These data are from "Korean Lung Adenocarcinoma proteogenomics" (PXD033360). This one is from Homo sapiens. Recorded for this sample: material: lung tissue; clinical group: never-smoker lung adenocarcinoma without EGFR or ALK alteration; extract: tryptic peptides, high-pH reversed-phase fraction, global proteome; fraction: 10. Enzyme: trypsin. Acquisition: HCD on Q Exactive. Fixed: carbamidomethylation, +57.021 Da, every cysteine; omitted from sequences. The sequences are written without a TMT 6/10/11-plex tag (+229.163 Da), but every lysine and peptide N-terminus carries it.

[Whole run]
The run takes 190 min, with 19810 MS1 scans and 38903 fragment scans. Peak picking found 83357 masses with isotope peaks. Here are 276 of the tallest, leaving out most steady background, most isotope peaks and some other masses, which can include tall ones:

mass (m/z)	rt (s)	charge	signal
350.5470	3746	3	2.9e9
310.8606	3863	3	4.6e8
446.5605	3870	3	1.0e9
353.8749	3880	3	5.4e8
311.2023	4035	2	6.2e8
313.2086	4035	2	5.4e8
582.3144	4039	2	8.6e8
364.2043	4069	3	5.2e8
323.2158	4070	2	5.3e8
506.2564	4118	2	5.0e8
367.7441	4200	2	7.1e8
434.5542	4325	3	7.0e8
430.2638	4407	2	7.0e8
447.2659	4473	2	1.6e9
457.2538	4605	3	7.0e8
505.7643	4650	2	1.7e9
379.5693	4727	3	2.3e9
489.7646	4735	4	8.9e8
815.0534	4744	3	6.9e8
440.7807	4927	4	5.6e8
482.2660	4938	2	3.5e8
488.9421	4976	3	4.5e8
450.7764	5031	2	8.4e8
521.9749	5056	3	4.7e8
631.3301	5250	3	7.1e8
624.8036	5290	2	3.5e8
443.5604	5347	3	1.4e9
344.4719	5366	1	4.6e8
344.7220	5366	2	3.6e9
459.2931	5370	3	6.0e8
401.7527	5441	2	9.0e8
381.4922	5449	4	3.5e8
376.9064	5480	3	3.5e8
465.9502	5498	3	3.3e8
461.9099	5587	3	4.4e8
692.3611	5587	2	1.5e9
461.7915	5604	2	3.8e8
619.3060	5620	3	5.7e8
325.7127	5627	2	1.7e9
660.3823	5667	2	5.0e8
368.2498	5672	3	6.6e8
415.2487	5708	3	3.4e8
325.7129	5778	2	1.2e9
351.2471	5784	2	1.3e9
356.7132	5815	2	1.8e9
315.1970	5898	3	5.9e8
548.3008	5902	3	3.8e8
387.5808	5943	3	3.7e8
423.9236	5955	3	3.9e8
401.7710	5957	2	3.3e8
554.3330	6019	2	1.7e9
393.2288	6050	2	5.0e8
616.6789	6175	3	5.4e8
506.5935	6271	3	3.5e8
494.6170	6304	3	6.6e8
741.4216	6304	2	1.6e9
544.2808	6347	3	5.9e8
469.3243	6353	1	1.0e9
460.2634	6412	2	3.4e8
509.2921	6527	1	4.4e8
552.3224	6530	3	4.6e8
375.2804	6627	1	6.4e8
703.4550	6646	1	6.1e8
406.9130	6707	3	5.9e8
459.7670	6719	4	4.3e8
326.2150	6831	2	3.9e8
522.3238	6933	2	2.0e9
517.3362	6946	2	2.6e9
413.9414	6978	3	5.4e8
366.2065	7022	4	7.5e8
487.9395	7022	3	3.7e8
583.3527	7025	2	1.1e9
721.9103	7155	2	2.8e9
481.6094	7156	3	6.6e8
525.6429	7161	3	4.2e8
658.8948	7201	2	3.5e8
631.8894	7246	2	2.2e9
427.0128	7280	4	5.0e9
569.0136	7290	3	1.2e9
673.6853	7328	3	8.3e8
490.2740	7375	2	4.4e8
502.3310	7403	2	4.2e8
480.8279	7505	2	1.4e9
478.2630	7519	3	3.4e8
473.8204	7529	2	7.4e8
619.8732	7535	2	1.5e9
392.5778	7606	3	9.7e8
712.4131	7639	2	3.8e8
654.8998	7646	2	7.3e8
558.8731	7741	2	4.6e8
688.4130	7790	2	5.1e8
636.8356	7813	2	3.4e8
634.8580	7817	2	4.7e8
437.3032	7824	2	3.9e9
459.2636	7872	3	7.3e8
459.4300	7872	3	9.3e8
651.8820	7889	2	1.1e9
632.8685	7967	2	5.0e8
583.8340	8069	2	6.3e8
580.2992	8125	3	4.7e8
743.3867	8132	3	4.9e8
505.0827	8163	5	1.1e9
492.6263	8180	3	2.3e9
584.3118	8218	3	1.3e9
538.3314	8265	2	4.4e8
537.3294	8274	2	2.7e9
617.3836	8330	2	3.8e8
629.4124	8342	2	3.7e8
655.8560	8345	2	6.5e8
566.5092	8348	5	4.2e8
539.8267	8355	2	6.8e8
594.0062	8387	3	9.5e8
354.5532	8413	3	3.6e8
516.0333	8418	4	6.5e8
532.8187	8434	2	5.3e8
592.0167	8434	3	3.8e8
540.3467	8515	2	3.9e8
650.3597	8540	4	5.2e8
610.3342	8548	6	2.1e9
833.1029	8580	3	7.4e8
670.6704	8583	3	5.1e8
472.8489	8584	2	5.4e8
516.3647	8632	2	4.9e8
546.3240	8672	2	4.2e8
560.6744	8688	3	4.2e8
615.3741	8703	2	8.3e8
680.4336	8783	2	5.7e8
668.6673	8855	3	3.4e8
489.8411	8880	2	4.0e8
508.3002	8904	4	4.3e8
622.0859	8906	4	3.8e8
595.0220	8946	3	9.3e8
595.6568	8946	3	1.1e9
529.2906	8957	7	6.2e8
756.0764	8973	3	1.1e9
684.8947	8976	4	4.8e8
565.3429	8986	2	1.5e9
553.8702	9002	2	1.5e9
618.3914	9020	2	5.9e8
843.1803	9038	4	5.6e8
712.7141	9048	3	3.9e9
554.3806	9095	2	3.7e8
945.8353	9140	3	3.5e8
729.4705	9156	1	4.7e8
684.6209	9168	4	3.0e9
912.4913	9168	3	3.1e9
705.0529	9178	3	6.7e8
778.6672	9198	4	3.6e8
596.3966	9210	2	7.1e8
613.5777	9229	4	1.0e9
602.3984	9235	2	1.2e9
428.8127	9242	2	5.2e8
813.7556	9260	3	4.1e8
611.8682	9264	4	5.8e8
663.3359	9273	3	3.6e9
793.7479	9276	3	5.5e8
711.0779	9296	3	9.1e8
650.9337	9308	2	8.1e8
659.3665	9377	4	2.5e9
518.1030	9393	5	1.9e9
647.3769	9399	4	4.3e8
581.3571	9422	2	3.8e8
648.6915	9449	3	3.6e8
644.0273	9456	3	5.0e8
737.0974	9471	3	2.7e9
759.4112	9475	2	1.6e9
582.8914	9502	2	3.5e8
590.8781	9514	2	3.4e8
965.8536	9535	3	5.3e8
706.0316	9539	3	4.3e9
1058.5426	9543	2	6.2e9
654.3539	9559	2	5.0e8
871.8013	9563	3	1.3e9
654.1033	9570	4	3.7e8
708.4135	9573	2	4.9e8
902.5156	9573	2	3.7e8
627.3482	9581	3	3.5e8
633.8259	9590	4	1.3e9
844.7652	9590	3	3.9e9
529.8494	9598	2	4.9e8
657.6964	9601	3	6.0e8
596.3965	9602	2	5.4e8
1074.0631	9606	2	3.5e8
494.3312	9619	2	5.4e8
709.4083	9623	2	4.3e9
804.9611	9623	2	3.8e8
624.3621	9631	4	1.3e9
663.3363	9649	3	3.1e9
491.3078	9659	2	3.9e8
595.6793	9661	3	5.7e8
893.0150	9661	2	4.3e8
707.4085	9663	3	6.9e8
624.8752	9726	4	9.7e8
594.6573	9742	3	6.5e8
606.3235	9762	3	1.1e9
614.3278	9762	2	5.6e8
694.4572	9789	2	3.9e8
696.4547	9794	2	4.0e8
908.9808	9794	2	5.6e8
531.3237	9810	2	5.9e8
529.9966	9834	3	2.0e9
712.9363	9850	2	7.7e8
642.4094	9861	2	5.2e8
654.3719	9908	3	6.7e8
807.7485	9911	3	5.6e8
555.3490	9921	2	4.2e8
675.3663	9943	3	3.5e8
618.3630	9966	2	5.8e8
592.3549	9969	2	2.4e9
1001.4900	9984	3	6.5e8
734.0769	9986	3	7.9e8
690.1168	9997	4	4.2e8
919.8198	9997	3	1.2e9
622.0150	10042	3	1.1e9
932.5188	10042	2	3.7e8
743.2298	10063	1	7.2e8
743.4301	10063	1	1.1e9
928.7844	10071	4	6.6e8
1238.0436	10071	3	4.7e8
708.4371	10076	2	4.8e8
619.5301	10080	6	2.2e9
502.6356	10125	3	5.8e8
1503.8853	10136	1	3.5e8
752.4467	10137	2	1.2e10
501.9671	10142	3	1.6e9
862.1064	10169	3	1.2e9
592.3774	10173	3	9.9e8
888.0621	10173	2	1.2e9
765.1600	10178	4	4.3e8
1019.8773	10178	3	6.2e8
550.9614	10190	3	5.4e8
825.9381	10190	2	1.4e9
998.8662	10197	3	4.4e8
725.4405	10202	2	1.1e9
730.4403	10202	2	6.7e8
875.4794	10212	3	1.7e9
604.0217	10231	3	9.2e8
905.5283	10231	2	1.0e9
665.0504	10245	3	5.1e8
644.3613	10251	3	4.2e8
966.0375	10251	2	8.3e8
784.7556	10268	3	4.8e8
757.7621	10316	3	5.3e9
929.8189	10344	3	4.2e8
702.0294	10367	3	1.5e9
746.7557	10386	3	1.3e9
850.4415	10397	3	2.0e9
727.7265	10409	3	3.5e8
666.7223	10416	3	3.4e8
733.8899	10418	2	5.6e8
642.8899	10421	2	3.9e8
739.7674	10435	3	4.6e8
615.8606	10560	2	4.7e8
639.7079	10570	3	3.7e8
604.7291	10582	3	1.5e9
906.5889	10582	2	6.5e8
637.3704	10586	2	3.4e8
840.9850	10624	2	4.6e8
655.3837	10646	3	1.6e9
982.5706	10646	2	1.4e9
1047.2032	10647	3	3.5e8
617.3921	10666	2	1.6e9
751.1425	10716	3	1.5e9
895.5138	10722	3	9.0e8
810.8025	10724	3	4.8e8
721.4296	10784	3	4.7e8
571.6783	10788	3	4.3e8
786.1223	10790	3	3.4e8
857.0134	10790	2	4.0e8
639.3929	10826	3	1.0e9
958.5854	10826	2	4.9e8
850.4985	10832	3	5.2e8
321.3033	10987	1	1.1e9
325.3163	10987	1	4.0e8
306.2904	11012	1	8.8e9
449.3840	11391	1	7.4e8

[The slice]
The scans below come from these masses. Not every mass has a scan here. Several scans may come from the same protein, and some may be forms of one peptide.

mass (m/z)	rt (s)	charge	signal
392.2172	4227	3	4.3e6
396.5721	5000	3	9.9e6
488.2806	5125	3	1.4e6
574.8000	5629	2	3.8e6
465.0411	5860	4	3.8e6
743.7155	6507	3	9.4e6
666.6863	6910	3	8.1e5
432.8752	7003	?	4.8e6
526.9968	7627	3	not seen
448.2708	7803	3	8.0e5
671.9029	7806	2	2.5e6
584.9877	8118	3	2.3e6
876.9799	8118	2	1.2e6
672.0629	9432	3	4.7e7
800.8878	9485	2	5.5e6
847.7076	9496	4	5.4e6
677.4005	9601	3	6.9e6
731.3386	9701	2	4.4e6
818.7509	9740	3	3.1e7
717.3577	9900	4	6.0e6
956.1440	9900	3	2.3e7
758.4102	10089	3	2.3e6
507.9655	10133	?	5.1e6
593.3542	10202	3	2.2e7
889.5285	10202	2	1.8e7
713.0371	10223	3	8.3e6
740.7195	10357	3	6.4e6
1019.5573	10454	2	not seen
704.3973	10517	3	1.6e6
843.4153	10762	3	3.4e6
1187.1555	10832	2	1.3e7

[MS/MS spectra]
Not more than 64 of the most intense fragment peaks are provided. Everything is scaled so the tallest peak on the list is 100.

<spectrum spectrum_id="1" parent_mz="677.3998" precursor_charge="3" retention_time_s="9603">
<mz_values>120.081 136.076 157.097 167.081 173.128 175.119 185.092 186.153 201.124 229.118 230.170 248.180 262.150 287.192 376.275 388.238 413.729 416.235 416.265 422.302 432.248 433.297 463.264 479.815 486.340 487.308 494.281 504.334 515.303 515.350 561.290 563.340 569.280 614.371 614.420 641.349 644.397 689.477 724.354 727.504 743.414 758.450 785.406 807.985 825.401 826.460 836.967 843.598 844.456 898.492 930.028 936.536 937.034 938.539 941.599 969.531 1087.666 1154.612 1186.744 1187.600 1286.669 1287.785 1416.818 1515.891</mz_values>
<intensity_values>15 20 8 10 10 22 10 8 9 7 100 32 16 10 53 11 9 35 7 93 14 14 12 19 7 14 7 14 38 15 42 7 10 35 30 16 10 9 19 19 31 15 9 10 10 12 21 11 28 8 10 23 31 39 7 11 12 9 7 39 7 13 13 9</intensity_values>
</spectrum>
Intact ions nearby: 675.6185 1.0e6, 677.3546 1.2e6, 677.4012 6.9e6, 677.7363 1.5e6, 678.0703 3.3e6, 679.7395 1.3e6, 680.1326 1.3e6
Fragment ions: 376.275 = y1 +K, 843.598 = y5, 422.302 = y5 2+, 479.815 = y6 2+ +D, 1087.666 = y7 +E, 1186.744 = y8 +V, 1287.785 = y9 +T, 644.397 = y9 2+, 1416.818 = y10 +E, 1515.891 = y11 +V, 758.450 = y11 2+, 807.985 = y12 2+ +V, 287.192 = b1 +G, 416.235 = b2 +E, 515.303 = b3 +V, 614.371 = b4 +V, 743.414 = b5 +E, 844.456 = b6 +T, 1187.600 = b9 +VED, 1286.669 = b10 +V, 515.350 = y2-NH3, 614.420 = y3-NH3, 727.504 = y4-NH3, 941.599 = y6-NH3, 388.238 = a2, 487.308 = a3, 173.128 = int TV-CO, 201.124 = int TV, 229.118 = int EV, 230.170 = intact tag
First choice: GEVVETVEDVIVRK - high, 99%
Source protein: Bromodomain-containing protein 8 (BRD8, Q9H0E9)

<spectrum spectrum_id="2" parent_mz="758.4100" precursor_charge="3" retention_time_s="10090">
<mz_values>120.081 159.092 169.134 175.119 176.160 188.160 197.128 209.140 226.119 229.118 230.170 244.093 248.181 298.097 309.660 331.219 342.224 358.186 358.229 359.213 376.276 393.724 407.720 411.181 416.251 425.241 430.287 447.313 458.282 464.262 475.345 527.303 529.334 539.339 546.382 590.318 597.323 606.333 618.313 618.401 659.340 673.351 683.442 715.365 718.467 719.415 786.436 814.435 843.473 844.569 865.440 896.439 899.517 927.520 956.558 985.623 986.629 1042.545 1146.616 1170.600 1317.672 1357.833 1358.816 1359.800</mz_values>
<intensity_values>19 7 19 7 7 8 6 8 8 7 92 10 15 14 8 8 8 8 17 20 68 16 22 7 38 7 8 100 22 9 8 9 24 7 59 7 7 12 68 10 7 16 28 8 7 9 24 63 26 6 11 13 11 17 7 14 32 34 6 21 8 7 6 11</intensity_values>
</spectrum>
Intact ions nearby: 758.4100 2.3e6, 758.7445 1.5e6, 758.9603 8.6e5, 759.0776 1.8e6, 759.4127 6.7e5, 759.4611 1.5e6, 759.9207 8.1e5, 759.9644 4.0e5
Fragment ions: 376.276 = y1 +K, 447.313 = y2 +A, 546.382 = y3 +V, 683.442 = y4 +H, 342.224 = y4 2+, 843.473 = y5 +C, 956.558 = y6 +L, 359.213 = b1 +E, 458.282 = b2 +V, 618.313 = b3 +C, 715.365 = b4 +P, 814.435 = b5 +V, 927.520 = b6 +L, 1042.545 = b7 +D, 1170.600 = b8 +Q, 1317.672 = b9 +F, 331.219 = a1, 430.287 = a2, 590.318 = a3, 169.134 = int PV-CO, 197.128 = int PV, 229.118 = int LD, 244.093 = int DQ, 298.097 = int CH, 411.181 = int LCH, 425.241 = int PVLD, 120.081 = immonium F, 230.170 = intact tag
First choice: EVCPVLDQFLCHVAK - high, 99%
Source protein: Serine/threonine-protein phosphatase 4 regulatory subunit 2 (PPP4R2, Q9NY27)
Probable second peptide in the scan: QWELLLEK [z=2] - 618.401 = y3, 673.351 = b3, 786.436 = b4, 844.569 = y5, 899.517 = b5

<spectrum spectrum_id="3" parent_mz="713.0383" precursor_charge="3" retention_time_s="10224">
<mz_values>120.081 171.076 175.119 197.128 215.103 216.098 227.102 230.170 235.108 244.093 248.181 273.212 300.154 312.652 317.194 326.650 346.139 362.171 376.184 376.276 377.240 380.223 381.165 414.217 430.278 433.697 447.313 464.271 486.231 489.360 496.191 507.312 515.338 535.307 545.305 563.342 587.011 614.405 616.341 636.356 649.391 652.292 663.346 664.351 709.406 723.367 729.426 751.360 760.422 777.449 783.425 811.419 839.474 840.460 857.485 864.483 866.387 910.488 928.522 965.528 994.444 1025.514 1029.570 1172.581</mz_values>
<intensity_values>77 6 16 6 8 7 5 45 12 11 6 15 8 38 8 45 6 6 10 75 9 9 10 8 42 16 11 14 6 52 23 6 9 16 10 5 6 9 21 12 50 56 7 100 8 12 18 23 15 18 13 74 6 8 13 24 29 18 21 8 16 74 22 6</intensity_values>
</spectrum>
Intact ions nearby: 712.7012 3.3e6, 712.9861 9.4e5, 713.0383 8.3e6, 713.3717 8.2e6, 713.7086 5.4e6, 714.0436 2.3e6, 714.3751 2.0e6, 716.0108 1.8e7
Fragment ions: 376.276 = y1 +K, 489.360 = y2 +L, 649.391 = y3 +C, 777.449 = y4 +Q, 864.483 = y5 +S, 965.528 = y6 +T, 377.240 = b1 +F, 464.271 = b2 +S, 535.307 = b3 +A, 664.351 = b4 +E, 811.419 = b5 +F, 910.488 = b6 +V, 1025.514 = b7 +D, 1172.581 = b8 +F, 760.422 = y4-NH3, 507.312 = a3, 636.356 = a4, 783.425 = a5, 215.103 = int VD, 216.098 = int SQ, 362.171 = int FVD, 376.184 = int EFV, 120.081 = immonium F, 230.170 = intact tag
First choice: FSAEFVDFTSQCLK - high, 99%
Source protein: Dual specificity mitogen-activated protein kinase kinase 6 (MAP2K6, P52564)

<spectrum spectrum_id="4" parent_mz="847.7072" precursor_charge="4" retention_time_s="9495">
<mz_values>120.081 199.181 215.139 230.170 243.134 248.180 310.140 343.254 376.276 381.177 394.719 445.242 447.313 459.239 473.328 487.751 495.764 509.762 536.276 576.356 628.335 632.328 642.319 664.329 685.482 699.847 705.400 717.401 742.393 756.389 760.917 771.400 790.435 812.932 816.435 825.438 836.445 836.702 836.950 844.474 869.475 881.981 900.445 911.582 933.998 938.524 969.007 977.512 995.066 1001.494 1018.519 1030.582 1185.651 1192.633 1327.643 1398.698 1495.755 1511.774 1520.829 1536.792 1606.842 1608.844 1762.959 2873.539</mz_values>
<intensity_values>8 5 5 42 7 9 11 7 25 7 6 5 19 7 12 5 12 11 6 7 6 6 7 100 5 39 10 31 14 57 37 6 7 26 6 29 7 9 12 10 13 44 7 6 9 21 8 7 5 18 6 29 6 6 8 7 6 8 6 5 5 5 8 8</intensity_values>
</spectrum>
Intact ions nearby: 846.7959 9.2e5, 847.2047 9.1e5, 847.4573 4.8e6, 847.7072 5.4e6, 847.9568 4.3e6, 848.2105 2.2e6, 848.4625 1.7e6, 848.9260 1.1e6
Fragment ions: 376.276 = y1 +K, 447.313 = y2 +A, 576.356 = y3 +E, 705.400 = y4 +E, 717.401 = y10 2+, 1520.829 = y11 +S, 760.917 = y11 2+, 825.438 = y12 2+ +E, 1762.959 = y13 +L, 881.981 = y13 2+, 938.524 = y14 2+ +I, 995.066 = y15 2+ +L, 1030.582 = y16 2+ +A, 790.435 = y19 3+ +PPD, 343.254 = b1 +L, 632.328 = b3 +CE, 394.719 = b4 2+ +R, 459.239 = b5 2+ +E, 1018.519 = b6 +T, 509.762 = b6 2+, 1327.643 = b9 +PPD, 664.329 = b9 2+, 1398.698 = b10 +A, 699.847 = b10 2+, 1511.774 = b11 +L, 756.389 = b11 2+, 812.932 = b12 2+ +I, 869.475 = b13 2+ +L, 933.998 = b14 2+ +E, 977.512 = b15 2+ +S, 844.474 = y5-NH3, 816.435 = y12-H2O 2+, 771.400 = b4-NH3, 900.445 = b5-NH3, 1001.494 = b6-NH3, 1606.842 = b12-H2O, 969.007 = b15-NH3 2+, 215.139 = int LE-CO, 243.134 = int LE, 310.140 = int PPD, 381.177 = int PPDA, 120.081 = immonium F, 230.170 = intact tag
First choice: LCERETPPDALILESPFTNIREEAK isolated at M+1 - high, 99%
Source protein: Lysophosphatidylserine lipase ABHD12 (ABHD12, Q8N2K0)

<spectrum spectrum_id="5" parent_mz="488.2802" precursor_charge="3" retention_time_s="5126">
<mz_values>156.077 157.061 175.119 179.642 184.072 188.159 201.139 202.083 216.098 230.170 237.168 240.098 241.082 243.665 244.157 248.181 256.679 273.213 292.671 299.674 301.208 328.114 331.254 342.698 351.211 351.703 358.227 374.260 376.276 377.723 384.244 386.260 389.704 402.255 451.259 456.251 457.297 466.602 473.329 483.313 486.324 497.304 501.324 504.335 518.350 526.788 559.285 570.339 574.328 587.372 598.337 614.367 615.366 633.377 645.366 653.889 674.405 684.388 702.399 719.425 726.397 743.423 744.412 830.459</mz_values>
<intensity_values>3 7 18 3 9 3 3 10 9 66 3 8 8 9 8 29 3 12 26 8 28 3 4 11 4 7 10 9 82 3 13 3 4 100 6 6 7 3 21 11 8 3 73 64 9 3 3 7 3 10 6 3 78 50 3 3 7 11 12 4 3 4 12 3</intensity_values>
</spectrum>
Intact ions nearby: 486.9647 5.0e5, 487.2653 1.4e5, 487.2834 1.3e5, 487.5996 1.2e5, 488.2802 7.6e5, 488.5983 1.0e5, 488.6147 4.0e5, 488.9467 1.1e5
Fragment ions: 376.276 = y1 +K, 504.335 = y2 +Q, 633.377 = y3 +E, 301.208 = b1 +A, 402.255 = b2 +T, 501.324 = b3 +V, 615.366 = b4 +N, 702.399 = b5 +S, 830.459 = b6 +Q, 486.324 = y2-H2O, 244.157 = y2-NH3 2+, 743.423 = y4-H2O, 744.412 = y4-NH3, 384.244 = b2-H2O, 483.313 = b3-H2O, 598.337 = b4-NH3, 684.388 = b5-H2O, 273.213 = a1, 374.260 = a2, 473.329 = a3, 587.372 = a4, 674.405 = a5, 184.072 = int NS-H2O, 202.083 = int NS, 216.098 = int SQ, 230.170 = intact tag
First choice: ATVNSQEQK - high, 99%
Source protein: Dual specificity mitogen-activated protein kinase kinase 6 (MAP2K6, P52564) (or a close relative)

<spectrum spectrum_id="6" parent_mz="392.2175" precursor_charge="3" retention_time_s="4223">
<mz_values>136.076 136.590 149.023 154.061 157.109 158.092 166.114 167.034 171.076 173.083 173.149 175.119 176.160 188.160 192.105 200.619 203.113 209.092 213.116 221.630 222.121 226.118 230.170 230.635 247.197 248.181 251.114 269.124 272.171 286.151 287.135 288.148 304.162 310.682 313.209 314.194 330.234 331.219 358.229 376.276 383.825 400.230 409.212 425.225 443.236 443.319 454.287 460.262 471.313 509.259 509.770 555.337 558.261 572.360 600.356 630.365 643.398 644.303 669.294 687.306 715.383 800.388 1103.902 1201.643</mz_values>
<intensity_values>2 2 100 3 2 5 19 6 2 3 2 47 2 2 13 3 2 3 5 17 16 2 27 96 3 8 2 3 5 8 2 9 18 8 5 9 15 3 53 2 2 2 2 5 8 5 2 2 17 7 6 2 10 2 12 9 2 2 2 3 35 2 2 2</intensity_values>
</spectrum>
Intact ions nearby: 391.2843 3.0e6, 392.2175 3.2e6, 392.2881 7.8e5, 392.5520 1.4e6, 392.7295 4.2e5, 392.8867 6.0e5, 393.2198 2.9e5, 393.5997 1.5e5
Fragment ions: 175.119 = y1 +R, 331.219 = y2 +R, 166.114 = y2 2+, 460.262 = y3 +E, 230.635 = y3 2+, 288.148 = y4 2+ +D, 409.212 = y6 2+ +LE, 358.229 = b1 +Q, 471.313 = b2 +L, 600.356 = b3 +E, 715.383 = b4 +D, 157.109 = y1-H2O, 158.092 = y1-NH3, 313.209 = y2-H2O, 314.194 = y2-NH3, 443.236 = y3-NH3, 221.630 = y3-H2O 2+, 222.121 = y3-NH3 2+, 558.261 = y4-NH3, 687.306 = y5-NH3, 800.388 = y6-NH3, 454.287 = b2-NH3, 330.234 = a1, 443.319 = a2, 572.360 = a3, 286.151 = int ER, 230.170 = intact tag
First choice: QLEDERR - high, 98%
Source protein: Paralemmin-1 (PALM, O75781)

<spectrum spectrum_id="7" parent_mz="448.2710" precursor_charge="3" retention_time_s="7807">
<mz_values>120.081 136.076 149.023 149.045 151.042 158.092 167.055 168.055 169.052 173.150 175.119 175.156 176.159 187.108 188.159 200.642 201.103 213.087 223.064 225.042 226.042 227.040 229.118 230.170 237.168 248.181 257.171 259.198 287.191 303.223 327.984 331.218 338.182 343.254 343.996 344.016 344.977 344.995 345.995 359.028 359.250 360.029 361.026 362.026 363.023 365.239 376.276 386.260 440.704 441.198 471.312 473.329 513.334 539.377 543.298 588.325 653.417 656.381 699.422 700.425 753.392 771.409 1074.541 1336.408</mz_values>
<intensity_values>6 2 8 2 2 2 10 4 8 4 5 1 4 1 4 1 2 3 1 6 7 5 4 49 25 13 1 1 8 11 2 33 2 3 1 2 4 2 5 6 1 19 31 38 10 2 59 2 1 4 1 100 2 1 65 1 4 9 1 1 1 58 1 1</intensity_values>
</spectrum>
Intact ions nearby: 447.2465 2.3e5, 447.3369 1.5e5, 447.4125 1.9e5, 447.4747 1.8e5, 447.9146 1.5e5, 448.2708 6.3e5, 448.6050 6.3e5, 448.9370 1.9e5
Fragment ions: 376.276 = y1 +K, 473.329 = y2 +P, 237.168 = y2 2+, 331.218 = b1 +T, 543.298 = b3 +PD, 656.381 = b4 +I, 771.409 = b5 +D, 359.250 = y1-NH3, 753.392 = b5-H2O, 303.223 = a1, 213.087 = int PD, 229.118 = int DI, 441.198 = int PDID, 230.170 = intact tag
First choice: TPDIDVPK - high, 98%
Source protein: WD repeat-containing protein 44 (WDR44, Q5JSH3)

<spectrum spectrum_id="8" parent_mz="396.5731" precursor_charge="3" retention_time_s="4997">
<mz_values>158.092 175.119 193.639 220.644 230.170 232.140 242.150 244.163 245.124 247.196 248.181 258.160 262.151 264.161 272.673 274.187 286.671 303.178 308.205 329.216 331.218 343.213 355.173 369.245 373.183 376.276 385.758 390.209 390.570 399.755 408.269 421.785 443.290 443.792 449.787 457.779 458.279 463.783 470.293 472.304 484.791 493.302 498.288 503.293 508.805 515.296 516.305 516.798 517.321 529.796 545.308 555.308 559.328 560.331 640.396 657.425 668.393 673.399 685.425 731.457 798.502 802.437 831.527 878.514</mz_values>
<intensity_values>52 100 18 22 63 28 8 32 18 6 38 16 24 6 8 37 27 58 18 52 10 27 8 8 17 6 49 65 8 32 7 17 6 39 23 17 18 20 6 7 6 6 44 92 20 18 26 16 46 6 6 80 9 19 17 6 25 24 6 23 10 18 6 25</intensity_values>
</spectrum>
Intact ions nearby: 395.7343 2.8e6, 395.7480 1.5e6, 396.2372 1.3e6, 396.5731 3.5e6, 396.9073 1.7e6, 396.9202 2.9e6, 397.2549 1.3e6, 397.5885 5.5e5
Fragment ions: 175.119 = y1 +R, 262.151 = y2 +S, 390.209 = y3 +Q, 503.293 = y4 +L, 673.399 = y6 +GI, 802.437 = y7 +E, 193.639 = b1 2+ +R, 258.160 = b2 2+ +E, 286.671 = b3 2+ +G, 685.425 = b4 +I, 343.213 = b4 2+, 798.502 = b5 +L, 399.755 = b5 2+, 463.783 = b6 2+ +Q, 158.092 = y1-NH3, 245.124 = y2-NH3, 373.183 = y3-NH3, 498.288 = b2-NH3, 555.308 = b3-NH3, 668.393 = b4-NH3, 657.425 = a4, 390.570 = p-H2O 3+, 242.150 = int LQ, 230.170 = intact tag
First choice: REGILQSR - high, 99%
Source protein: Alpha-parvin (PARVA, Q9NVD7)

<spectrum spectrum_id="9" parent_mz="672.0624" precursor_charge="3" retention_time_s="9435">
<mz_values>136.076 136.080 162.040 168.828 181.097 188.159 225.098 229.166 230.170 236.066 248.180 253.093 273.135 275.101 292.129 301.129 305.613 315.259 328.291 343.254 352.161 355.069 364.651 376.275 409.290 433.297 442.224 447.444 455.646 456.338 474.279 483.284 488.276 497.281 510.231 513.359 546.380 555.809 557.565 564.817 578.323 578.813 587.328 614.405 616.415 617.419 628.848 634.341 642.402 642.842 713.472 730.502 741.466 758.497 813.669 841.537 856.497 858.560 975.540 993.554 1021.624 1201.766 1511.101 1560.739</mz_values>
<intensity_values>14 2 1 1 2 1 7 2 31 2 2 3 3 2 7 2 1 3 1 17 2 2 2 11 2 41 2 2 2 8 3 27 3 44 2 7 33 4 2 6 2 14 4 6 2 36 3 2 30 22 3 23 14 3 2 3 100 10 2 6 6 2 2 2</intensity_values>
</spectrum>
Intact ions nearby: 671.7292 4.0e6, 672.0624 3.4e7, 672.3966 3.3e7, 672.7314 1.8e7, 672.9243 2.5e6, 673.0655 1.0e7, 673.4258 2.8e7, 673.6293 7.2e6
Fragment ions: 376.275 = y1 +K, 433.297 = y2 +G, 546.380 = y3 +L, 617.419 = y4 +A, 730.502 = y5 +L, 858.560 = y6 +Q, 1021.624 = y7 +Y, 343.254 = b1 +L, 456.338 = b2 +L, 513.359 = b3 +G, 642.402 = b4 +E, 741.466 = b5 +V, 856.497 = b6 +D, 993.554 = b7 +H, 497.281 = b7 2+, 578.813 = b8 2+ +Y, 642.842 = b9 2+ +Q, 713.472 = y5-NH3, 841.537 = y6-NH3, 628.848 = y9-NH3 2+, 975.540 = b7-H2O, 488.276 = b7-H2O 2+, 315.259 = a1, 614.405 = a4, 225.098 = int DH-CO, 253.093 = int DH, 273.135 = int HY-CO, 292.129 = int YQ, 301.129 = int HY, 352.161 = int VDH, 136.076 = immonium Y, 230.170 = intact tag
First choice: LLGEVDHYQLALGK - high, 99%
Source protein: Ficolin-3 (FCN3, O75636)

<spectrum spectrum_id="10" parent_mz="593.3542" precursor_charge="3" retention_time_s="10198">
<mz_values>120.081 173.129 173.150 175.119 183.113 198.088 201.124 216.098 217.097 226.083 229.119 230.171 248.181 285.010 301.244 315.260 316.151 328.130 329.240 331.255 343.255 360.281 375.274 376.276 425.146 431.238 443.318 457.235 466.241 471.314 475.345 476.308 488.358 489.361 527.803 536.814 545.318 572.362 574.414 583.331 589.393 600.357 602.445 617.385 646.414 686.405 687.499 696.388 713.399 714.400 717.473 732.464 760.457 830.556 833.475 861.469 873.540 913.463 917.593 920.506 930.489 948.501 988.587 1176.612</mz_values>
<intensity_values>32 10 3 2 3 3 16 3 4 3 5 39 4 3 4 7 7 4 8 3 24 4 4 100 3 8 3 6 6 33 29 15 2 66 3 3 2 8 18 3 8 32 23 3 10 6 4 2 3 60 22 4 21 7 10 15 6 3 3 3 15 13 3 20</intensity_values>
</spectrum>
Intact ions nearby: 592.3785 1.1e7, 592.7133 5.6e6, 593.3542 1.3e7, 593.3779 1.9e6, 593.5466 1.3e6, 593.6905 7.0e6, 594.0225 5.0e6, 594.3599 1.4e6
Fragment ions: 376.276 = y1 +K, 489.361 = y2 +L, 602.445 = y3 +L, 717.473 = y4 +D, 830.556 = y5 +L, 917.593 = y6 +S, 343.255 = b1 +L, 471.314 = b2 +Q, 600.357 = b3 +E, 714.400 = b4 +N, 861.469 = b5 +F, 948.501 = b6 +S, 1176.612 = b8 +LD, 583.331 = b3-NH3, 696.388 = b4-H2O, 930.489 = b6-H2O, 315.260 = a1, 443.318 = a2, 572.362 = a3, 686.405 = a4, 833.475 = a5, 920.506 = a6, 173.129 = int SL-CO, 183.113 = int SL-H2O, 201.124 = int SL, 229.119 = int LD, 316.151 = int SLD, 120.081 = immonium F, 230.171 = intact tag
First choice: LQENFSLDLLK - high, 99%
Source protein: Large ribosomal subunit protein mL44 (MRPL44, Q9H9J2)
Probable second peptide in the scan: VFIGNLNTLVVK [z=3] - 475.345 = y2, 476.308 = b2, 574.414 = y3, 589.393 = b3, 646.414 = b4, 687.499 = y4, 760.457 = b5, 873.540 = b6

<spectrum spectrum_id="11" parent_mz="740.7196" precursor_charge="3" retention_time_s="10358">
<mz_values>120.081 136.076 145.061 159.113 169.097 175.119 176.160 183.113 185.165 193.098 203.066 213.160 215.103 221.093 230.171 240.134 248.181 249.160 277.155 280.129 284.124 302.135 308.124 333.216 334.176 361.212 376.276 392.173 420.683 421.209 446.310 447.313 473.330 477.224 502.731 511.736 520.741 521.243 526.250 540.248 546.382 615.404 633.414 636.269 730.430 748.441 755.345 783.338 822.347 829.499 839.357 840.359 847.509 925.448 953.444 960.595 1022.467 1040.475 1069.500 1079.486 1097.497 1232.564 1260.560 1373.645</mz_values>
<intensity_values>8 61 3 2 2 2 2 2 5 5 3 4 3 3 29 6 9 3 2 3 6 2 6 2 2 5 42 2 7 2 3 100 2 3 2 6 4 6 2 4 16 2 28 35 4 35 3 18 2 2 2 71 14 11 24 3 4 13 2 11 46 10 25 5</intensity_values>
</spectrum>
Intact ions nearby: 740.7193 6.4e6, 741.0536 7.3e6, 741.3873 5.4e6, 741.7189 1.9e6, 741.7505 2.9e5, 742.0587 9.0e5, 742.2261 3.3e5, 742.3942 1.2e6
Fragment ions: 376.276 = y1 +K, 447.313 = y2 +A, 546.382 = y3 +V, 633.414 = y4 +S, 748.441 = y5 +D, 847.509 = y6 +V, 960.595 = y7 +L, 361.212 = b1 +M, 521.243 = b2 +C, 636.269 = b3 +D, 783.338 = b4 +F, 840.359 = b5 +G, 953.444 = b6 +I, 1040.475 = b7 +S, 1097.497 = b8 +G, 1260.560 = b9 +Y, 1373.645 = b10 +L, 615.404 = y4-H2O, 730.430 = y5-H2O, 829.499 = y6-H2O, 822.347 = b5-H2O, 1022.467 = b7-H2O, 1079.486 = b8-H2O, 333.216 = a1, 755.345 = a4, 925.448 = a6, 1069.500 = a8, 1232.564 = a9, 145.061 = int SG, 185.165 = int LV-CO, 193.098 = int GY-CO, 203.066 = int DS, 213.160 = int LV, 215.103 = int VD, 221.093 = int GY, 249.160 = int YL-CO, 277.155 = int YL, 284.124 = int VDS-H2O, 302.135 = int VDS, 308.124 = int SGY, 334.176 = int GYL, 421.209 = int ISGY, 120.081 = immonium F, 136.076 = immonium Y, 230.171 = intact tag
First choice: MCDFGISGYLVDSVAK - high, 99%
Source protein: Dual specificity mitogen-activated protein kinase kinase 6 (MAP2K6, P52564) (or a close relative)

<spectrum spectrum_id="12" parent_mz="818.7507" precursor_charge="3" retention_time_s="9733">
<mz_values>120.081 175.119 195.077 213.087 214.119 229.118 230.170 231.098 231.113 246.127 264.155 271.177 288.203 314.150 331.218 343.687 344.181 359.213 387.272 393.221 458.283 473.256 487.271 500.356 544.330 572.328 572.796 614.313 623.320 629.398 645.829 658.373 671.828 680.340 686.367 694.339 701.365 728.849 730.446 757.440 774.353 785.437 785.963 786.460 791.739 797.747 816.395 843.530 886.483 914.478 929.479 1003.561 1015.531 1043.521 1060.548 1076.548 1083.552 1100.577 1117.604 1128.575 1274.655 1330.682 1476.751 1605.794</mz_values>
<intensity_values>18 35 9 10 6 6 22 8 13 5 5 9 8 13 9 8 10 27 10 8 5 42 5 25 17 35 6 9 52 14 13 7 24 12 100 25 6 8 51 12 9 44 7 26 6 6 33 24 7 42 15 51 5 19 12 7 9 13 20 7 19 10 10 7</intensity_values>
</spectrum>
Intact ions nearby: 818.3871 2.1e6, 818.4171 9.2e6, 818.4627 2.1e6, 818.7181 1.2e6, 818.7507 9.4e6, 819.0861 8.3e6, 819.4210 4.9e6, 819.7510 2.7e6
Fragment ions: 175.119 = y1 +R, 288.203 = y2 +L, 387.272 = y3 +V, 500.356 = y4 +L, 629.398 = y5 +E, 730.446 = y6 +T, 843.530 = y7 +I, 1003.561 = y8 +C, 1117.604 = y9 +N, 359.213 = b1 +E, 473.256 = b2 +N, 572.328 = b3 +V, 686.367 = b4 +N, 785.437 = b5 +V, 914.478 = b6 +E, 1043.521 = b7 +E, 271.177 = y2-NH3, 1100.577 = y9-NH3, 1476.751 = y12-CH4SO, 1605.794 = y13-CH4SO, 331.218 = a1, 544.330 = a3, 658.373 = a4, 757.440 = a5, 886.483 = a6, 1015.531 = a7, 213.087 = int TE-H2O, 214.119 = int NV, 229.118 = int VE, 231.098 = int TE, 344.181 = int ITE, 120.081 = immonium F, 230.170 = intact tag
First choice: ENVNVEEM(ox)FNCITELVLR - fairly high, 90%
Source protein: Ras-related protein Rab-35 (RAB35, Q15286)

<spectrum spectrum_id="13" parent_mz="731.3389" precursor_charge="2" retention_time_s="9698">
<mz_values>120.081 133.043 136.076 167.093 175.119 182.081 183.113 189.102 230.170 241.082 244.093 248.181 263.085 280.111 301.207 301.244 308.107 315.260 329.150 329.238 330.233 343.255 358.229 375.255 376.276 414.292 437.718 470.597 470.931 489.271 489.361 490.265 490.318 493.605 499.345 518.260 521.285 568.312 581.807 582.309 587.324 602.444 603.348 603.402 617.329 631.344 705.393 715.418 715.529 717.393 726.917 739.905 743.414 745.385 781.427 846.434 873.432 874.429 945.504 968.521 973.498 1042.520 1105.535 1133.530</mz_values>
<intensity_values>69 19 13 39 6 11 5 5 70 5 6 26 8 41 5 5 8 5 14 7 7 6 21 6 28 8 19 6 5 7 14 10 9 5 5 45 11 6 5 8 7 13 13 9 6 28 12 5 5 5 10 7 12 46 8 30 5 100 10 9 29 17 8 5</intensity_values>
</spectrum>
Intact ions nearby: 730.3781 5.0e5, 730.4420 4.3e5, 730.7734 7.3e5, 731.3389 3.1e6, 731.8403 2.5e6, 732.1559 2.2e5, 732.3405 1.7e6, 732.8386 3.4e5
Fragment ions: 182.081 = y1 +Y, 329.150 = y2 +F, 358.229 = b1 +Q, 518.260 = b2 +C, 631.344 = b3 +L, 745.385 = b4 +N, 874.429 = b5 +E, 973.498 = b6 +V, 1133.530 = b7 +C, 330.233 = a1, 490.265 = a2, 603.348 = a3, 717.393 = a4, 846.434 = a5, 945.504 = a6, 1105.535 = a7, 244.093 = int NE, 280.111 = int CF-CO, 308.107 = int CF, 120.081 = immonium F, 133.043 = immonium C(cam), 136.076 = immonium Y, 230.170 = intact tag
First choice: QCLNEVCFY - high, 99%
Source protein: Microfibrillar-associated protein 2 (MFAP2, P55001)

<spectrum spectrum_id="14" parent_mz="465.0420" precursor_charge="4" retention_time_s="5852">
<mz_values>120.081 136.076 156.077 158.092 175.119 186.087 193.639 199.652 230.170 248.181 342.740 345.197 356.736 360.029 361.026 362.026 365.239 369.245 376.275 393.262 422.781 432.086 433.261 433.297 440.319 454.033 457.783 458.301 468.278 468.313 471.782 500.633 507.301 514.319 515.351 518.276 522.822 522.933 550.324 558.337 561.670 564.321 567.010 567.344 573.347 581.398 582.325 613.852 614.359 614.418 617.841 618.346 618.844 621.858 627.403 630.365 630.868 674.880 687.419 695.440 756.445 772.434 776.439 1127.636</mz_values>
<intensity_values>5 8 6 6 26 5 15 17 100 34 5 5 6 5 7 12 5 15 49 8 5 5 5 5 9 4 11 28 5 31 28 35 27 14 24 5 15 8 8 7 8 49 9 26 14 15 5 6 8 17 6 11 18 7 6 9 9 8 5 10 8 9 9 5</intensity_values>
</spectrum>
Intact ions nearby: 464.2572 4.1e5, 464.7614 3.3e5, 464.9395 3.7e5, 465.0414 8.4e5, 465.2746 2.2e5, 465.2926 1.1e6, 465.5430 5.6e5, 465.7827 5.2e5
Fragment ions: 376.275 = y1 +K, 422.781 = y5 2+, 458.301 = y6 2+ +A, 522.822 = y7 2+ +E, 573.347 = y8 2+ +T, 630.365 = y9 2+ +N, 193.639 = b1 2+ +R, 356.736 = b4 2+ +VLN, 471.782 = b6 2+ +TE, 507.301 = b7 2+ +A, 1127.636 = b8 +N, 564.321 = b8 2+, 613.852 = b9 2+ +V, 515.351 = y2-NH3, 614.418 = y3-NH3, 621.858 = y9-NH3 2+, 468.313 = b2-NH3, 581.398 = b3-NH3, 695.440 = b4-NH3, 158.092 = int AN-CO, 186.087 = int AN, 230.170 = intact tag, 614.359 = b9 2+ M+1, 630.868 = y9 2+ M+1
First choice: RVLNTEANVVRK - high, 99%
Source protein: Sulfhydryl oxidase 1 (QSOX1, O00391)

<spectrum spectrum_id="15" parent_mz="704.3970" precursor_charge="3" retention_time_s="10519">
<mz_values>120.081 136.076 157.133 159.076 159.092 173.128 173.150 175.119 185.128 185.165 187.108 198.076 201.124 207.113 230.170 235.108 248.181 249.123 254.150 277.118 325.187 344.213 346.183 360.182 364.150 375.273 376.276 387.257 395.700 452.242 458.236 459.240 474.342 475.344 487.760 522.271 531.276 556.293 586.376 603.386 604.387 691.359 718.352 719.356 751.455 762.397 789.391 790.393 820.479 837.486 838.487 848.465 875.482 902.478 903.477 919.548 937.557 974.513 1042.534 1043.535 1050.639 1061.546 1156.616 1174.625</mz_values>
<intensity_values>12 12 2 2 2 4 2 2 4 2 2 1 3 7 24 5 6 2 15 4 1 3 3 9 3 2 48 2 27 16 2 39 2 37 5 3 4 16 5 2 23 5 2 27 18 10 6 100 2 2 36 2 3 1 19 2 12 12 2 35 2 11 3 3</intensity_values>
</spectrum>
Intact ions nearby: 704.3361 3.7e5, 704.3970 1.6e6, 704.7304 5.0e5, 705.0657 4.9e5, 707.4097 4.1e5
Fragment ions: 376.276 = y1 +K, 475.344 = y2 +V, 604.387 = y3 +E, 751.455 = y4 +F, 838.487 = y5 +S, 937.557 = y6 +V, 1050.639 = y7 +L, 344.213 = b1 +N, 459.240 = b2 +D, 556.293 = b3 +P, 719.356 = b4 +Y, 790.393 = b5 +A, 903.477 = b6 +L, 974.513 = b7 +A, 1061.546 = b8 +S, 1174.625 = b9 +L, 586.376 = y3-H2O, 820.479 = y5-H2O, 919.548 = y6-H2O, 875.482 = y14-H2O 2+, 1043.535 = b8-H2O, 1156.616 = b9-H2O, 691.359 = a4, 762.397 = a5, 157.133 = int AL-CO, 159.076 = int AS, 173.128 = int SL-CO, 185.128 = int AL, 187.108 = int VS, 201.124 = int SL, 207.113 = int YA-CO, 235.108 = int YA, 249.123 = int FE-CO, 277.118 = int FE, 364.150 = int SFE, 120.081 = immonium F, 136.076 = immonium Y, 230.170 = intact tag
First choice: NDPYALASLVSFEVK - high, 99%
Source protein: Integrin alpha-8 (ITGA8, P53708)

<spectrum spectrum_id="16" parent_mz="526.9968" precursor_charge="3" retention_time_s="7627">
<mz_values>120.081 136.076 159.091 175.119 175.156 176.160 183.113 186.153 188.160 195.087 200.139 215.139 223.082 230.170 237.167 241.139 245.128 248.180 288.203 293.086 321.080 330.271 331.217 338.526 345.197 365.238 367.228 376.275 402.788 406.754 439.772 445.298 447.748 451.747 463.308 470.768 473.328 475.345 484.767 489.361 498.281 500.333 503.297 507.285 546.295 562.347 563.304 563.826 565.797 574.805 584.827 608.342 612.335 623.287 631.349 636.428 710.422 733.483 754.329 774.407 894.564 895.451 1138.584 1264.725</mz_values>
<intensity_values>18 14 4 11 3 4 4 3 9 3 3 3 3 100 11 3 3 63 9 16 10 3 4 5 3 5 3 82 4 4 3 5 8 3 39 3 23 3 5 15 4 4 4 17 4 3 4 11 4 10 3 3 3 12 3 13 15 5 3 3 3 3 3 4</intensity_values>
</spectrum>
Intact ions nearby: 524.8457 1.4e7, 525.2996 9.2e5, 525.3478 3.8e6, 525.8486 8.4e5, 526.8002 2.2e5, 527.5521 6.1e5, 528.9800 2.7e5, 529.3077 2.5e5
Fragment ions: no ion series assigned
First choice: unknown

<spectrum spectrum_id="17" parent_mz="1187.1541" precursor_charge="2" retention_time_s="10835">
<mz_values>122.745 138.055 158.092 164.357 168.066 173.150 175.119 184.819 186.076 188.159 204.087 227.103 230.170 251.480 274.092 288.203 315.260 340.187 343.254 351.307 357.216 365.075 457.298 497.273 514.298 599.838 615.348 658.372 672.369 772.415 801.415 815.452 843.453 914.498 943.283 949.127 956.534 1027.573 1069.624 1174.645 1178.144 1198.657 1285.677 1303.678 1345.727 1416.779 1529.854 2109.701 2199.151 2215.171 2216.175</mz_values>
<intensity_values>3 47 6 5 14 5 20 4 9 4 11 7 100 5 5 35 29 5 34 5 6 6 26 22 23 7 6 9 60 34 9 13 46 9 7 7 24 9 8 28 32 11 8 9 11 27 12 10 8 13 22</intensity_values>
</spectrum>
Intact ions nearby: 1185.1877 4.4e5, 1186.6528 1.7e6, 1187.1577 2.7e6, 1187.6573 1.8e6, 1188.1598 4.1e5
Fragment ions: 175.119 = y1 +R, 288.203 = y2 +I, 514.298 = y4 +PE, 615.348 = y5 +T, 672.369 = y6 +G, 801.415 = y7 +E, 914.498 = y8 +L, 1027.573 = y9 +L, 1174.645 = y10 +F, 1303.678 = y11 +E, 1416.779 = y12 +I, 1529.854 = y13 +L, 343.254 = b1 +L, 457.298 = b2 +N, 658.372 = b4 +SN, 772.415 = b5 +N, 843.453 = b6 +A, 956.534 = b7 +L, 1069.624 = b8 +I, 1198.657 = b9 +E, 1345.727 = b10 +F, 158.092 = y1-NH3, 497.273 = y4-NH3, 1285.677 = y11-H2O, 315.260 = a1, 815.452 = a6, 1178.144 = p-NH3 2+, 227.103 = int PE, 340.187 = int PEI, 230.170 = intact tag
First choice: LNSNNALIEFLLEGTPEIR isolated at M+1 - high, 99%
Source protein: Conserved oligomeric Golgi complex subunit 3 (COG3, Q96JB2)

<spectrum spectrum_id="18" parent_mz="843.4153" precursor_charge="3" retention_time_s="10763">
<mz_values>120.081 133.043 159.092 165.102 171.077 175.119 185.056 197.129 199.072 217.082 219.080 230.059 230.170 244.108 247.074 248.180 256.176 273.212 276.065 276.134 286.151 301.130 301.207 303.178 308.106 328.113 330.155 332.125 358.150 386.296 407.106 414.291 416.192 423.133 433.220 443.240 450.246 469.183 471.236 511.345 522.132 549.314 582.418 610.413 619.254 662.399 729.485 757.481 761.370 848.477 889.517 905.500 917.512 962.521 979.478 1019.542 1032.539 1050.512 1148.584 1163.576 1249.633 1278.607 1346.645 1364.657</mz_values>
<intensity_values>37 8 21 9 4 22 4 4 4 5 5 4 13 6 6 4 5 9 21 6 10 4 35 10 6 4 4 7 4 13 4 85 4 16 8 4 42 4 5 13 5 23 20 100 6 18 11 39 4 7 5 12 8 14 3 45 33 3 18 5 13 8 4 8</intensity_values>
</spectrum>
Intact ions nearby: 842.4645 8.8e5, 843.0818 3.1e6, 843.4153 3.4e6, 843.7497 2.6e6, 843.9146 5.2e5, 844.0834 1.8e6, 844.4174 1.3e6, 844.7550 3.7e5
Fragment ions: 175.119 = y1 +R, 303.178 = y2 +Q, 450.246 = y3 +F, 549.314 = y4 +V, 662.399 = y5 +L, 848.477 = y6 +W, 905.500 = y7 +G, 962.521 = y8 +G, 1019.542 = y9 +G, 1148.584 = y10 +E, 1249.633 = y11 +T, 1364.657 = y12 +D, 301.207 = b1 +A, 414.291 = b2 +L, 511.345 = b3 +P, 610.413 = b4 +V, 757.481 = b5 +F, 917.512 = b6 +C, 1032.539 = b7 +D, 1163.576 = b8 +M, 1278.607 = b9 +D, 286.151 = y2-NH3, 433.220 = y3-NH3, 1346.645 = y12-H2O, 273.212 = a1, 386.296 = a2, 582.418 = a4, 729.485 = a5, 889.517 = a6, 197.129 = int PV, 199.072 = int DT-H2O, 217.082 = int DT, 219.080 = int DM-CO, 244.108 = int GW, 247.074 = int DM, 276.065 = int CD, 276.134 = int FQ, 301.130 = int GGW, 308.106 = int FC, 358.150 = int GGGW, 407.106 = int CDM, 423.133 = int FCD, 522.132 = int CDMD, 619.254 = int PVFCD, 120.081 = immonium F, 133.043 = immonium C(cam), 159.092 = immonium W, 230.170 = intact tag
First choice: ALPVFCDMDTEGGGWLVFQR isolated at M+1 - high, 99%
Source protein: Ficolin-3 (FCN3, O75636)

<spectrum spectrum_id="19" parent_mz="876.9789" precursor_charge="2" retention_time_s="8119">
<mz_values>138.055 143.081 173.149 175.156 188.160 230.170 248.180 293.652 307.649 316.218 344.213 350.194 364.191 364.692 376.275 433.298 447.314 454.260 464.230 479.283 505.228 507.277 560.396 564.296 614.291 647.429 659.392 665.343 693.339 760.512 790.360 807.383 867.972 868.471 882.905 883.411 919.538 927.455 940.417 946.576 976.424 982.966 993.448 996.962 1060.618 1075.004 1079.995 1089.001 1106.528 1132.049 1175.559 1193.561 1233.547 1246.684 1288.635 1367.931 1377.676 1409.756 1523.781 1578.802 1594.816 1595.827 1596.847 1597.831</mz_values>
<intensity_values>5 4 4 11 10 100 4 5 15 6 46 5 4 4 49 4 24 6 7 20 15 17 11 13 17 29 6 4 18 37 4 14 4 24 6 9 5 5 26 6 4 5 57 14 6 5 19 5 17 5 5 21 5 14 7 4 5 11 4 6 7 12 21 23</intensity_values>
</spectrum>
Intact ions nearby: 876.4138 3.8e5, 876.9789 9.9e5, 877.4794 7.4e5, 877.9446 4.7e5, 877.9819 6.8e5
Fragment ions: 376.275 = y1 +K, 447.314 = y2 +A, 560.396 = y3 +L, 647.429 = y4 +S, 760.512 = y5 +L, 946.576 = y7 +AD, 1060.618 = y8 +N, 1246.684 = y10 +GE, 1409.756 = y11 +Y, 344.213 = b1 +N, 507.277 = b2 +Y, 564.296 = b3 +G, 693.339 = b4 +E, 807.383 = b5 +N, 993.448 = b7 +AD, 1106.528 = b8 +L, 1193.561 = b9 +S, 1377.676 = b11 +LA, 790.360 = b5-NH3, 976.424 = b7-NH3, 1175.559 = b9-H2O, 1288.635 = b10-H2O, 316.218 = a1, 479.283 = a2, 665.343 = a4, 867.972 = p-H2O 2+, 868.471 = p-NH3 2+, 230.170 = intact tag
First choice: NYGENADLSLAK - high, 99%
Source protein: Isoform 2 of [F-actin]-monooxygenase MICAL2 (MICAL2, O94851-2) (or a close relative)

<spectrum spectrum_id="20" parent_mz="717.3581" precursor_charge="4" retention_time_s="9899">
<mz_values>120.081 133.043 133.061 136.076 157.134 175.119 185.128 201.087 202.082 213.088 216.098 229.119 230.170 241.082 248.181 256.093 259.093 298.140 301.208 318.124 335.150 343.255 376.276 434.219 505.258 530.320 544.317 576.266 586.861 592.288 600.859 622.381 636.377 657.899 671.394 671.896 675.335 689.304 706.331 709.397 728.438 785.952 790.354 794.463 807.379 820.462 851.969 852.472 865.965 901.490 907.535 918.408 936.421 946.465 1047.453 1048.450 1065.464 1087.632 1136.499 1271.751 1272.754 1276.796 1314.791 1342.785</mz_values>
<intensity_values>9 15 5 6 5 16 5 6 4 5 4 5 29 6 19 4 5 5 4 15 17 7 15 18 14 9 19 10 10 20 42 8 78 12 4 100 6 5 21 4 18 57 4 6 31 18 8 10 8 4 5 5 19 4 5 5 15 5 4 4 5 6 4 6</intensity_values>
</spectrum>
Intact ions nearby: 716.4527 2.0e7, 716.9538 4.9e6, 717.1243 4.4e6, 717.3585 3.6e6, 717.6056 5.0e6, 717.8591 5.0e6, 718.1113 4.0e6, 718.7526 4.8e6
Fragment ions: 175.119 = y1 +R, 335.150 = y2 +C, 434.219 = y3 +V, 505.258 = y4 +A, 592.288 = y5 +S, 706.331 = y6 +N, 807.379 = y7 +T, 936.421 = y8 +E, 1065.464 = y9 +E, 1136.499 = y10 +A, 301.208 = b1 +A, 1087.632 = b7, 544.317 = b7 2+, 600.859 = b8 2+ +L, 1271.751 = b9 +A, 636.377 = b9 2+, 1342.785 = b10 +A, 671.896 = b10 2+, 728.438 = b11 2+ +L, 785.952 = b12 2+ +D, 865.965 = b13 2+ +C, 901.490 = b14 2+ +A, 318.124 = y2-NH3, 689.304 = y6-NH3, 790.354 = y7-NH3, 918.408 = y8-H2O, 1047.453 = y9-H2O, 907.535 = b6-NH3, 1314.791 = a10, 157.134 = int AL-CO, 185.128 = int AL, 201.087 = int AE, 202.082 = int NS, 216.098 = int TN, 229.119 = int LD, 241.082 = int EE-H2O, 259.093 = int EE, 133.043 = immonium C(cam), 136.076 = immonium Y, 230.170 = intact tag, 1048.450 = y9-H2O M+1, 1272.754 = b9 M+1
First choice: AWRPALYLAALDCAEETNSAVCR - high, 99%
Source protein: Sulfhydryl oxidase 1 (QSOX1, O00391)

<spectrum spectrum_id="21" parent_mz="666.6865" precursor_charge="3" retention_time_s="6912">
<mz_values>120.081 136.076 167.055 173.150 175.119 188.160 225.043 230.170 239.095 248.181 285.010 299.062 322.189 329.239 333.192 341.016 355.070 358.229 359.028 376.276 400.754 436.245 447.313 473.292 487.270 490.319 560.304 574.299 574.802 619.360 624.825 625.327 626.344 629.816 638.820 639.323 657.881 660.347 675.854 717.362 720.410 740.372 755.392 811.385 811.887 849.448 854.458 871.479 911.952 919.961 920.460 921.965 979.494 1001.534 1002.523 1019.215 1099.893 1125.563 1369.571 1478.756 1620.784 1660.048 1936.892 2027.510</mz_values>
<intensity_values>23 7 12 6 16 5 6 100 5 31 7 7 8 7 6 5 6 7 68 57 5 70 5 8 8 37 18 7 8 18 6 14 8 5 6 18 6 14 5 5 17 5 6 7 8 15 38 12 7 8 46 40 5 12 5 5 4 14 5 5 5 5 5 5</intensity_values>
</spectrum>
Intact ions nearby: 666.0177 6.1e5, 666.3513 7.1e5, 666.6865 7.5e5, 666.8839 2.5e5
Fragment ions: 376.276 = y1 +K, 490.319 = y2 +N, 619.360 = y3 +E, 720.410 = y4 +T, 849.448 = y5 +E, 1125.563 = y7 +FE, 755.392 = y10 2+ +RLD, 358.229 = b1 +Q, 487.270 = b2 +E, 322.189 = b3 2+ +R, 871.479 = b5 +LD, 436.245 = b5 2+, 574.299 = b7 2+ +FE, 638.820 = b8 2+ +E, 1620.784 = b11 +TEN, 473.292 = y2-NH3, 626.344 = b3-NH3, 854.458 = b5-NH3, 1001.534 = b6-NH3, 629.816 = b8-H2O 2+, 660.347 = p-NH3 3+, 120.081 = immonium F, 230.170 = intact tag, 574.802 = b7 2+ M+1, 639.323 = b8 2+ M+1
First choice: QERLDFEETENK isolated at M+2 - high, 99%
Source protein: Bromodomain-containing protein 8 (BRD8, Q9H0E9)

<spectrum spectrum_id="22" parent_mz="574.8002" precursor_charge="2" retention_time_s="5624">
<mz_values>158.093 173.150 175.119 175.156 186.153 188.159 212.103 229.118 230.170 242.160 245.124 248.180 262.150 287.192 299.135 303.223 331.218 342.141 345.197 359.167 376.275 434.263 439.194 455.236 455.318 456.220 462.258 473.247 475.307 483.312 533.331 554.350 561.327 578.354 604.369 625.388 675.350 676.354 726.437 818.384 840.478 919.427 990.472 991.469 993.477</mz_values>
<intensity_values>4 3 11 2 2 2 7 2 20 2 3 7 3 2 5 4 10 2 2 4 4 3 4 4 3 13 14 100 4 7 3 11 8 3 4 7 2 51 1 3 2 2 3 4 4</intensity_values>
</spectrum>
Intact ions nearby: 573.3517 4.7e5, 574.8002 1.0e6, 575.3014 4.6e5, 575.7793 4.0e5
Fragment ions: 175.119 = y1 +R, 262.150 = y2 +S, 473.247 = y4 +PN, 818.384 = y7 +MVD, 331.218 = b1 +T, 462.258 = b2 +M, 561.327 = b3 +V, 676.354 = b4 +D, 158.093 = y1-NH3, 245.124 = y2-NH3, 359.167 = y3-NH3, 455.236 = y4-H2O, 456.220 = y4-NH3, 303.223 = a1, 434.263 = a2, 533.331 = a3, 212.103 = int PN, 299.135 = int PNS, 230.170 = intact tag
First choice: TMVDPNSR - high, 99%
Source protein: Alpha-parvin (PARVA, Q9NVD7)

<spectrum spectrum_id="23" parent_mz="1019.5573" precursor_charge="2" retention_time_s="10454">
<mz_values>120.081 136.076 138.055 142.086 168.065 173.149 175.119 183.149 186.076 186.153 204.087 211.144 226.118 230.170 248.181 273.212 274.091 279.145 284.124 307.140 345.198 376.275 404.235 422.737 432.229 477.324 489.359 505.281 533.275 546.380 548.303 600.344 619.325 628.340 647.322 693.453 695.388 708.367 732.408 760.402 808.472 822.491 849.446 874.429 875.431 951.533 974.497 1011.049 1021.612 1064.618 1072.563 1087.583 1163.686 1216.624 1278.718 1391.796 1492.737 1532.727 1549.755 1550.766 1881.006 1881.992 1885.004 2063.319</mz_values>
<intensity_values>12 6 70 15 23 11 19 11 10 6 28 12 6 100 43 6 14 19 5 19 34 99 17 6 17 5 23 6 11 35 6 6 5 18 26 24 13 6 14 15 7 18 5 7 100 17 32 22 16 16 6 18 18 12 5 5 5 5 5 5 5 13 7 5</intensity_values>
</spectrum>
Fragment ions: 376.275 = y1 +K, 489.359 = y2 +I, 546.380 = y3 +G, 693.453 = y4 +F, 822.491 = y5 +E, 951.533 = y6 +E, 1064.618 = y7 +L, 1163.686 = y8 +V, 1278.718 = y9 +D, 1391.796 = y10 +L, 345.198 = b1 +D, 432.229 = b2 +S, 533.275 = b3 +T, 647.322 = b4 +N, 760.402 = b5 +L, 875.431 = b6 +D, 974.497 = b7 +V, 1087.583 = b8 +L, 1216.624 = b9 +E, 1492.737 = b11 +EF, 1549.755 = b12 +G, 1532.727 = b12-NH3, 404.235 = a2, 505.281 = a3, 619.325 = a4, 732.408 = a5, 1011.049 = p-NH3 2+, 120.081 = immonium F, 230.170 = intact tag, 1550.766 = b12 M+1
First choice: DSTNLDVLEEFGIK - high, 99%
Source protein: Dual specificity protein phosphatase 6 (DUSP6, Q16828)

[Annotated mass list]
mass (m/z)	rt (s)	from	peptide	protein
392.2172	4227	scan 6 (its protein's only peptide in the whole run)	QLEDERR	PALM (rests on one peptide)
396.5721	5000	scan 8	REGILQSR	PARVA
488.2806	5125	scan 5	ATVNSQEQK	MAP2K6 (or a close relative)
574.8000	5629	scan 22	TMVDPNSR	PARVA
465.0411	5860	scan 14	RVLNTEANVVRK	QSOX1
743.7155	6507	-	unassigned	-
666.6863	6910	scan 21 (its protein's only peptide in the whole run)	QERLDFEETENK isolated at M+2	BRD8 (rests on one peptide)
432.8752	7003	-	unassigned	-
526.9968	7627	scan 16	unassigned	-
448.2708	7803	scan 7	TPDIDVPK	WDR44
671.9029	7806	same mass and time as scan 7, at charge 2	TPDIDVPK	WDR44
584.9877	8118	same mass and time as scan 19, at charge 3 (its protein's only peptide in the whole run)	NYGENADLSLAK	MICAL2 (or a close relative) (rests on one peptide)
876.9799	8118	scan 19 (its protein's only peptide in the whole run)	NYGENADLSLAK	MICAL2 (or a close relative) (rests on one peptide)
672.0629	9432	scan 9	LLGEVDHYQLALGK	FCN3
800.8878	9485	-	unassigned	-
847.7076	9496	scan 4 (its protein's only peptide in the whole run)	LCERETPPDALILESPFTNIREEAK isolated at M+1	ABHD12 (rests on one peptide)
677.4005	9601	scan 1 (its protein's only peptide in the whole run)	GEVVETVEDVIVRK	BRD8 (rests on one peptide)
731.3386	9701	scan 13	QCLNEVCFY	MFAP2
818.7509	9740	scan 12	ENVNVEEM(ox)FNCITELVLR	RAB35
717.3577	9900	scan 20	AWRPALYLAALDCAEETNSAVCR	QSOX1
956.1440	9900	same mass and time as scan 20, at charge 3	AWRPALYLAALDCAEETNSAVCR	QSOX1
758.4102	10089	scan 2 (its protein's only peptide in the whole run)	EVCPVLDQFLCHVAK	PPP4R2 (rests on one peptide)
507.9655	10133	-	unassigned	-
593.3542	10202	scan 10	LQENFSLDLLK	MRPL44
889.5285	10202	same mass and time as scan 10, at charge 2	LQENFSLDLLK	MRPL44
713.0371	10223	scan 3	FSAEFVDFTSQCLK	MAP2K6
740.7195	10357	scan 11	MCDFGISGYLVDSVAK	MAP2K6 (or a close relative)
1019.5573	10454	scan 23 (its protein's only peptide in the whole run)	DSTNLDVLEEFGIK	DUSP6 (rests on one peptide)
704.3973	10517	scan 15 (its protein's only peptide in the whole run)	NDPYALASLVSFEVK	ITGA8 (rests on one peptide)
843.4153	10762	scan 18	ALPVFCDMDTEGGGWLVFQR isolated at M+1	FCN3
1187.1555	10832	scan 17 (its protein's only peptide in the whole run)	LNSNNALIEFLLEGTPEIR isolated at M+1	COG3 (rests on one peptide)

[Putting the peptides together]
- Scans 1 and 21: 2 peptides of Bromodomain-containing protein 8 (BRD8, Q9H0E9). These scans cover residues 86-99 and 482-493 of its 1235 residues.
- Scans 3, 5 and 11: 3 peptides of Dual specificity mitogen-activated protein kinase kinase 6 (MAP2K6, P52564). These scans cover residues 86-94, 195-210 and 283-296 of its 334 residues. 2 of the peptides could also come from a close relative.
- Scans 8 and 22: 2 peptides of Alpha-parvin (PARVA, Q9NVD7). These scans cover residues 82-89 and 221-228 of its 372 residues.
- Scans 9 and 18: 2 peptides of Ficolin-3 (FCN3, O75636). These scans cover residues 116-135 and 200-213 of its 299 residues.
- Scans 14 and 20: 2 peptides of Sulfhydryl oxidase 1 (QSOX1, O00391). These scans cover residues 89-111 and 217-228 of its 747 residues.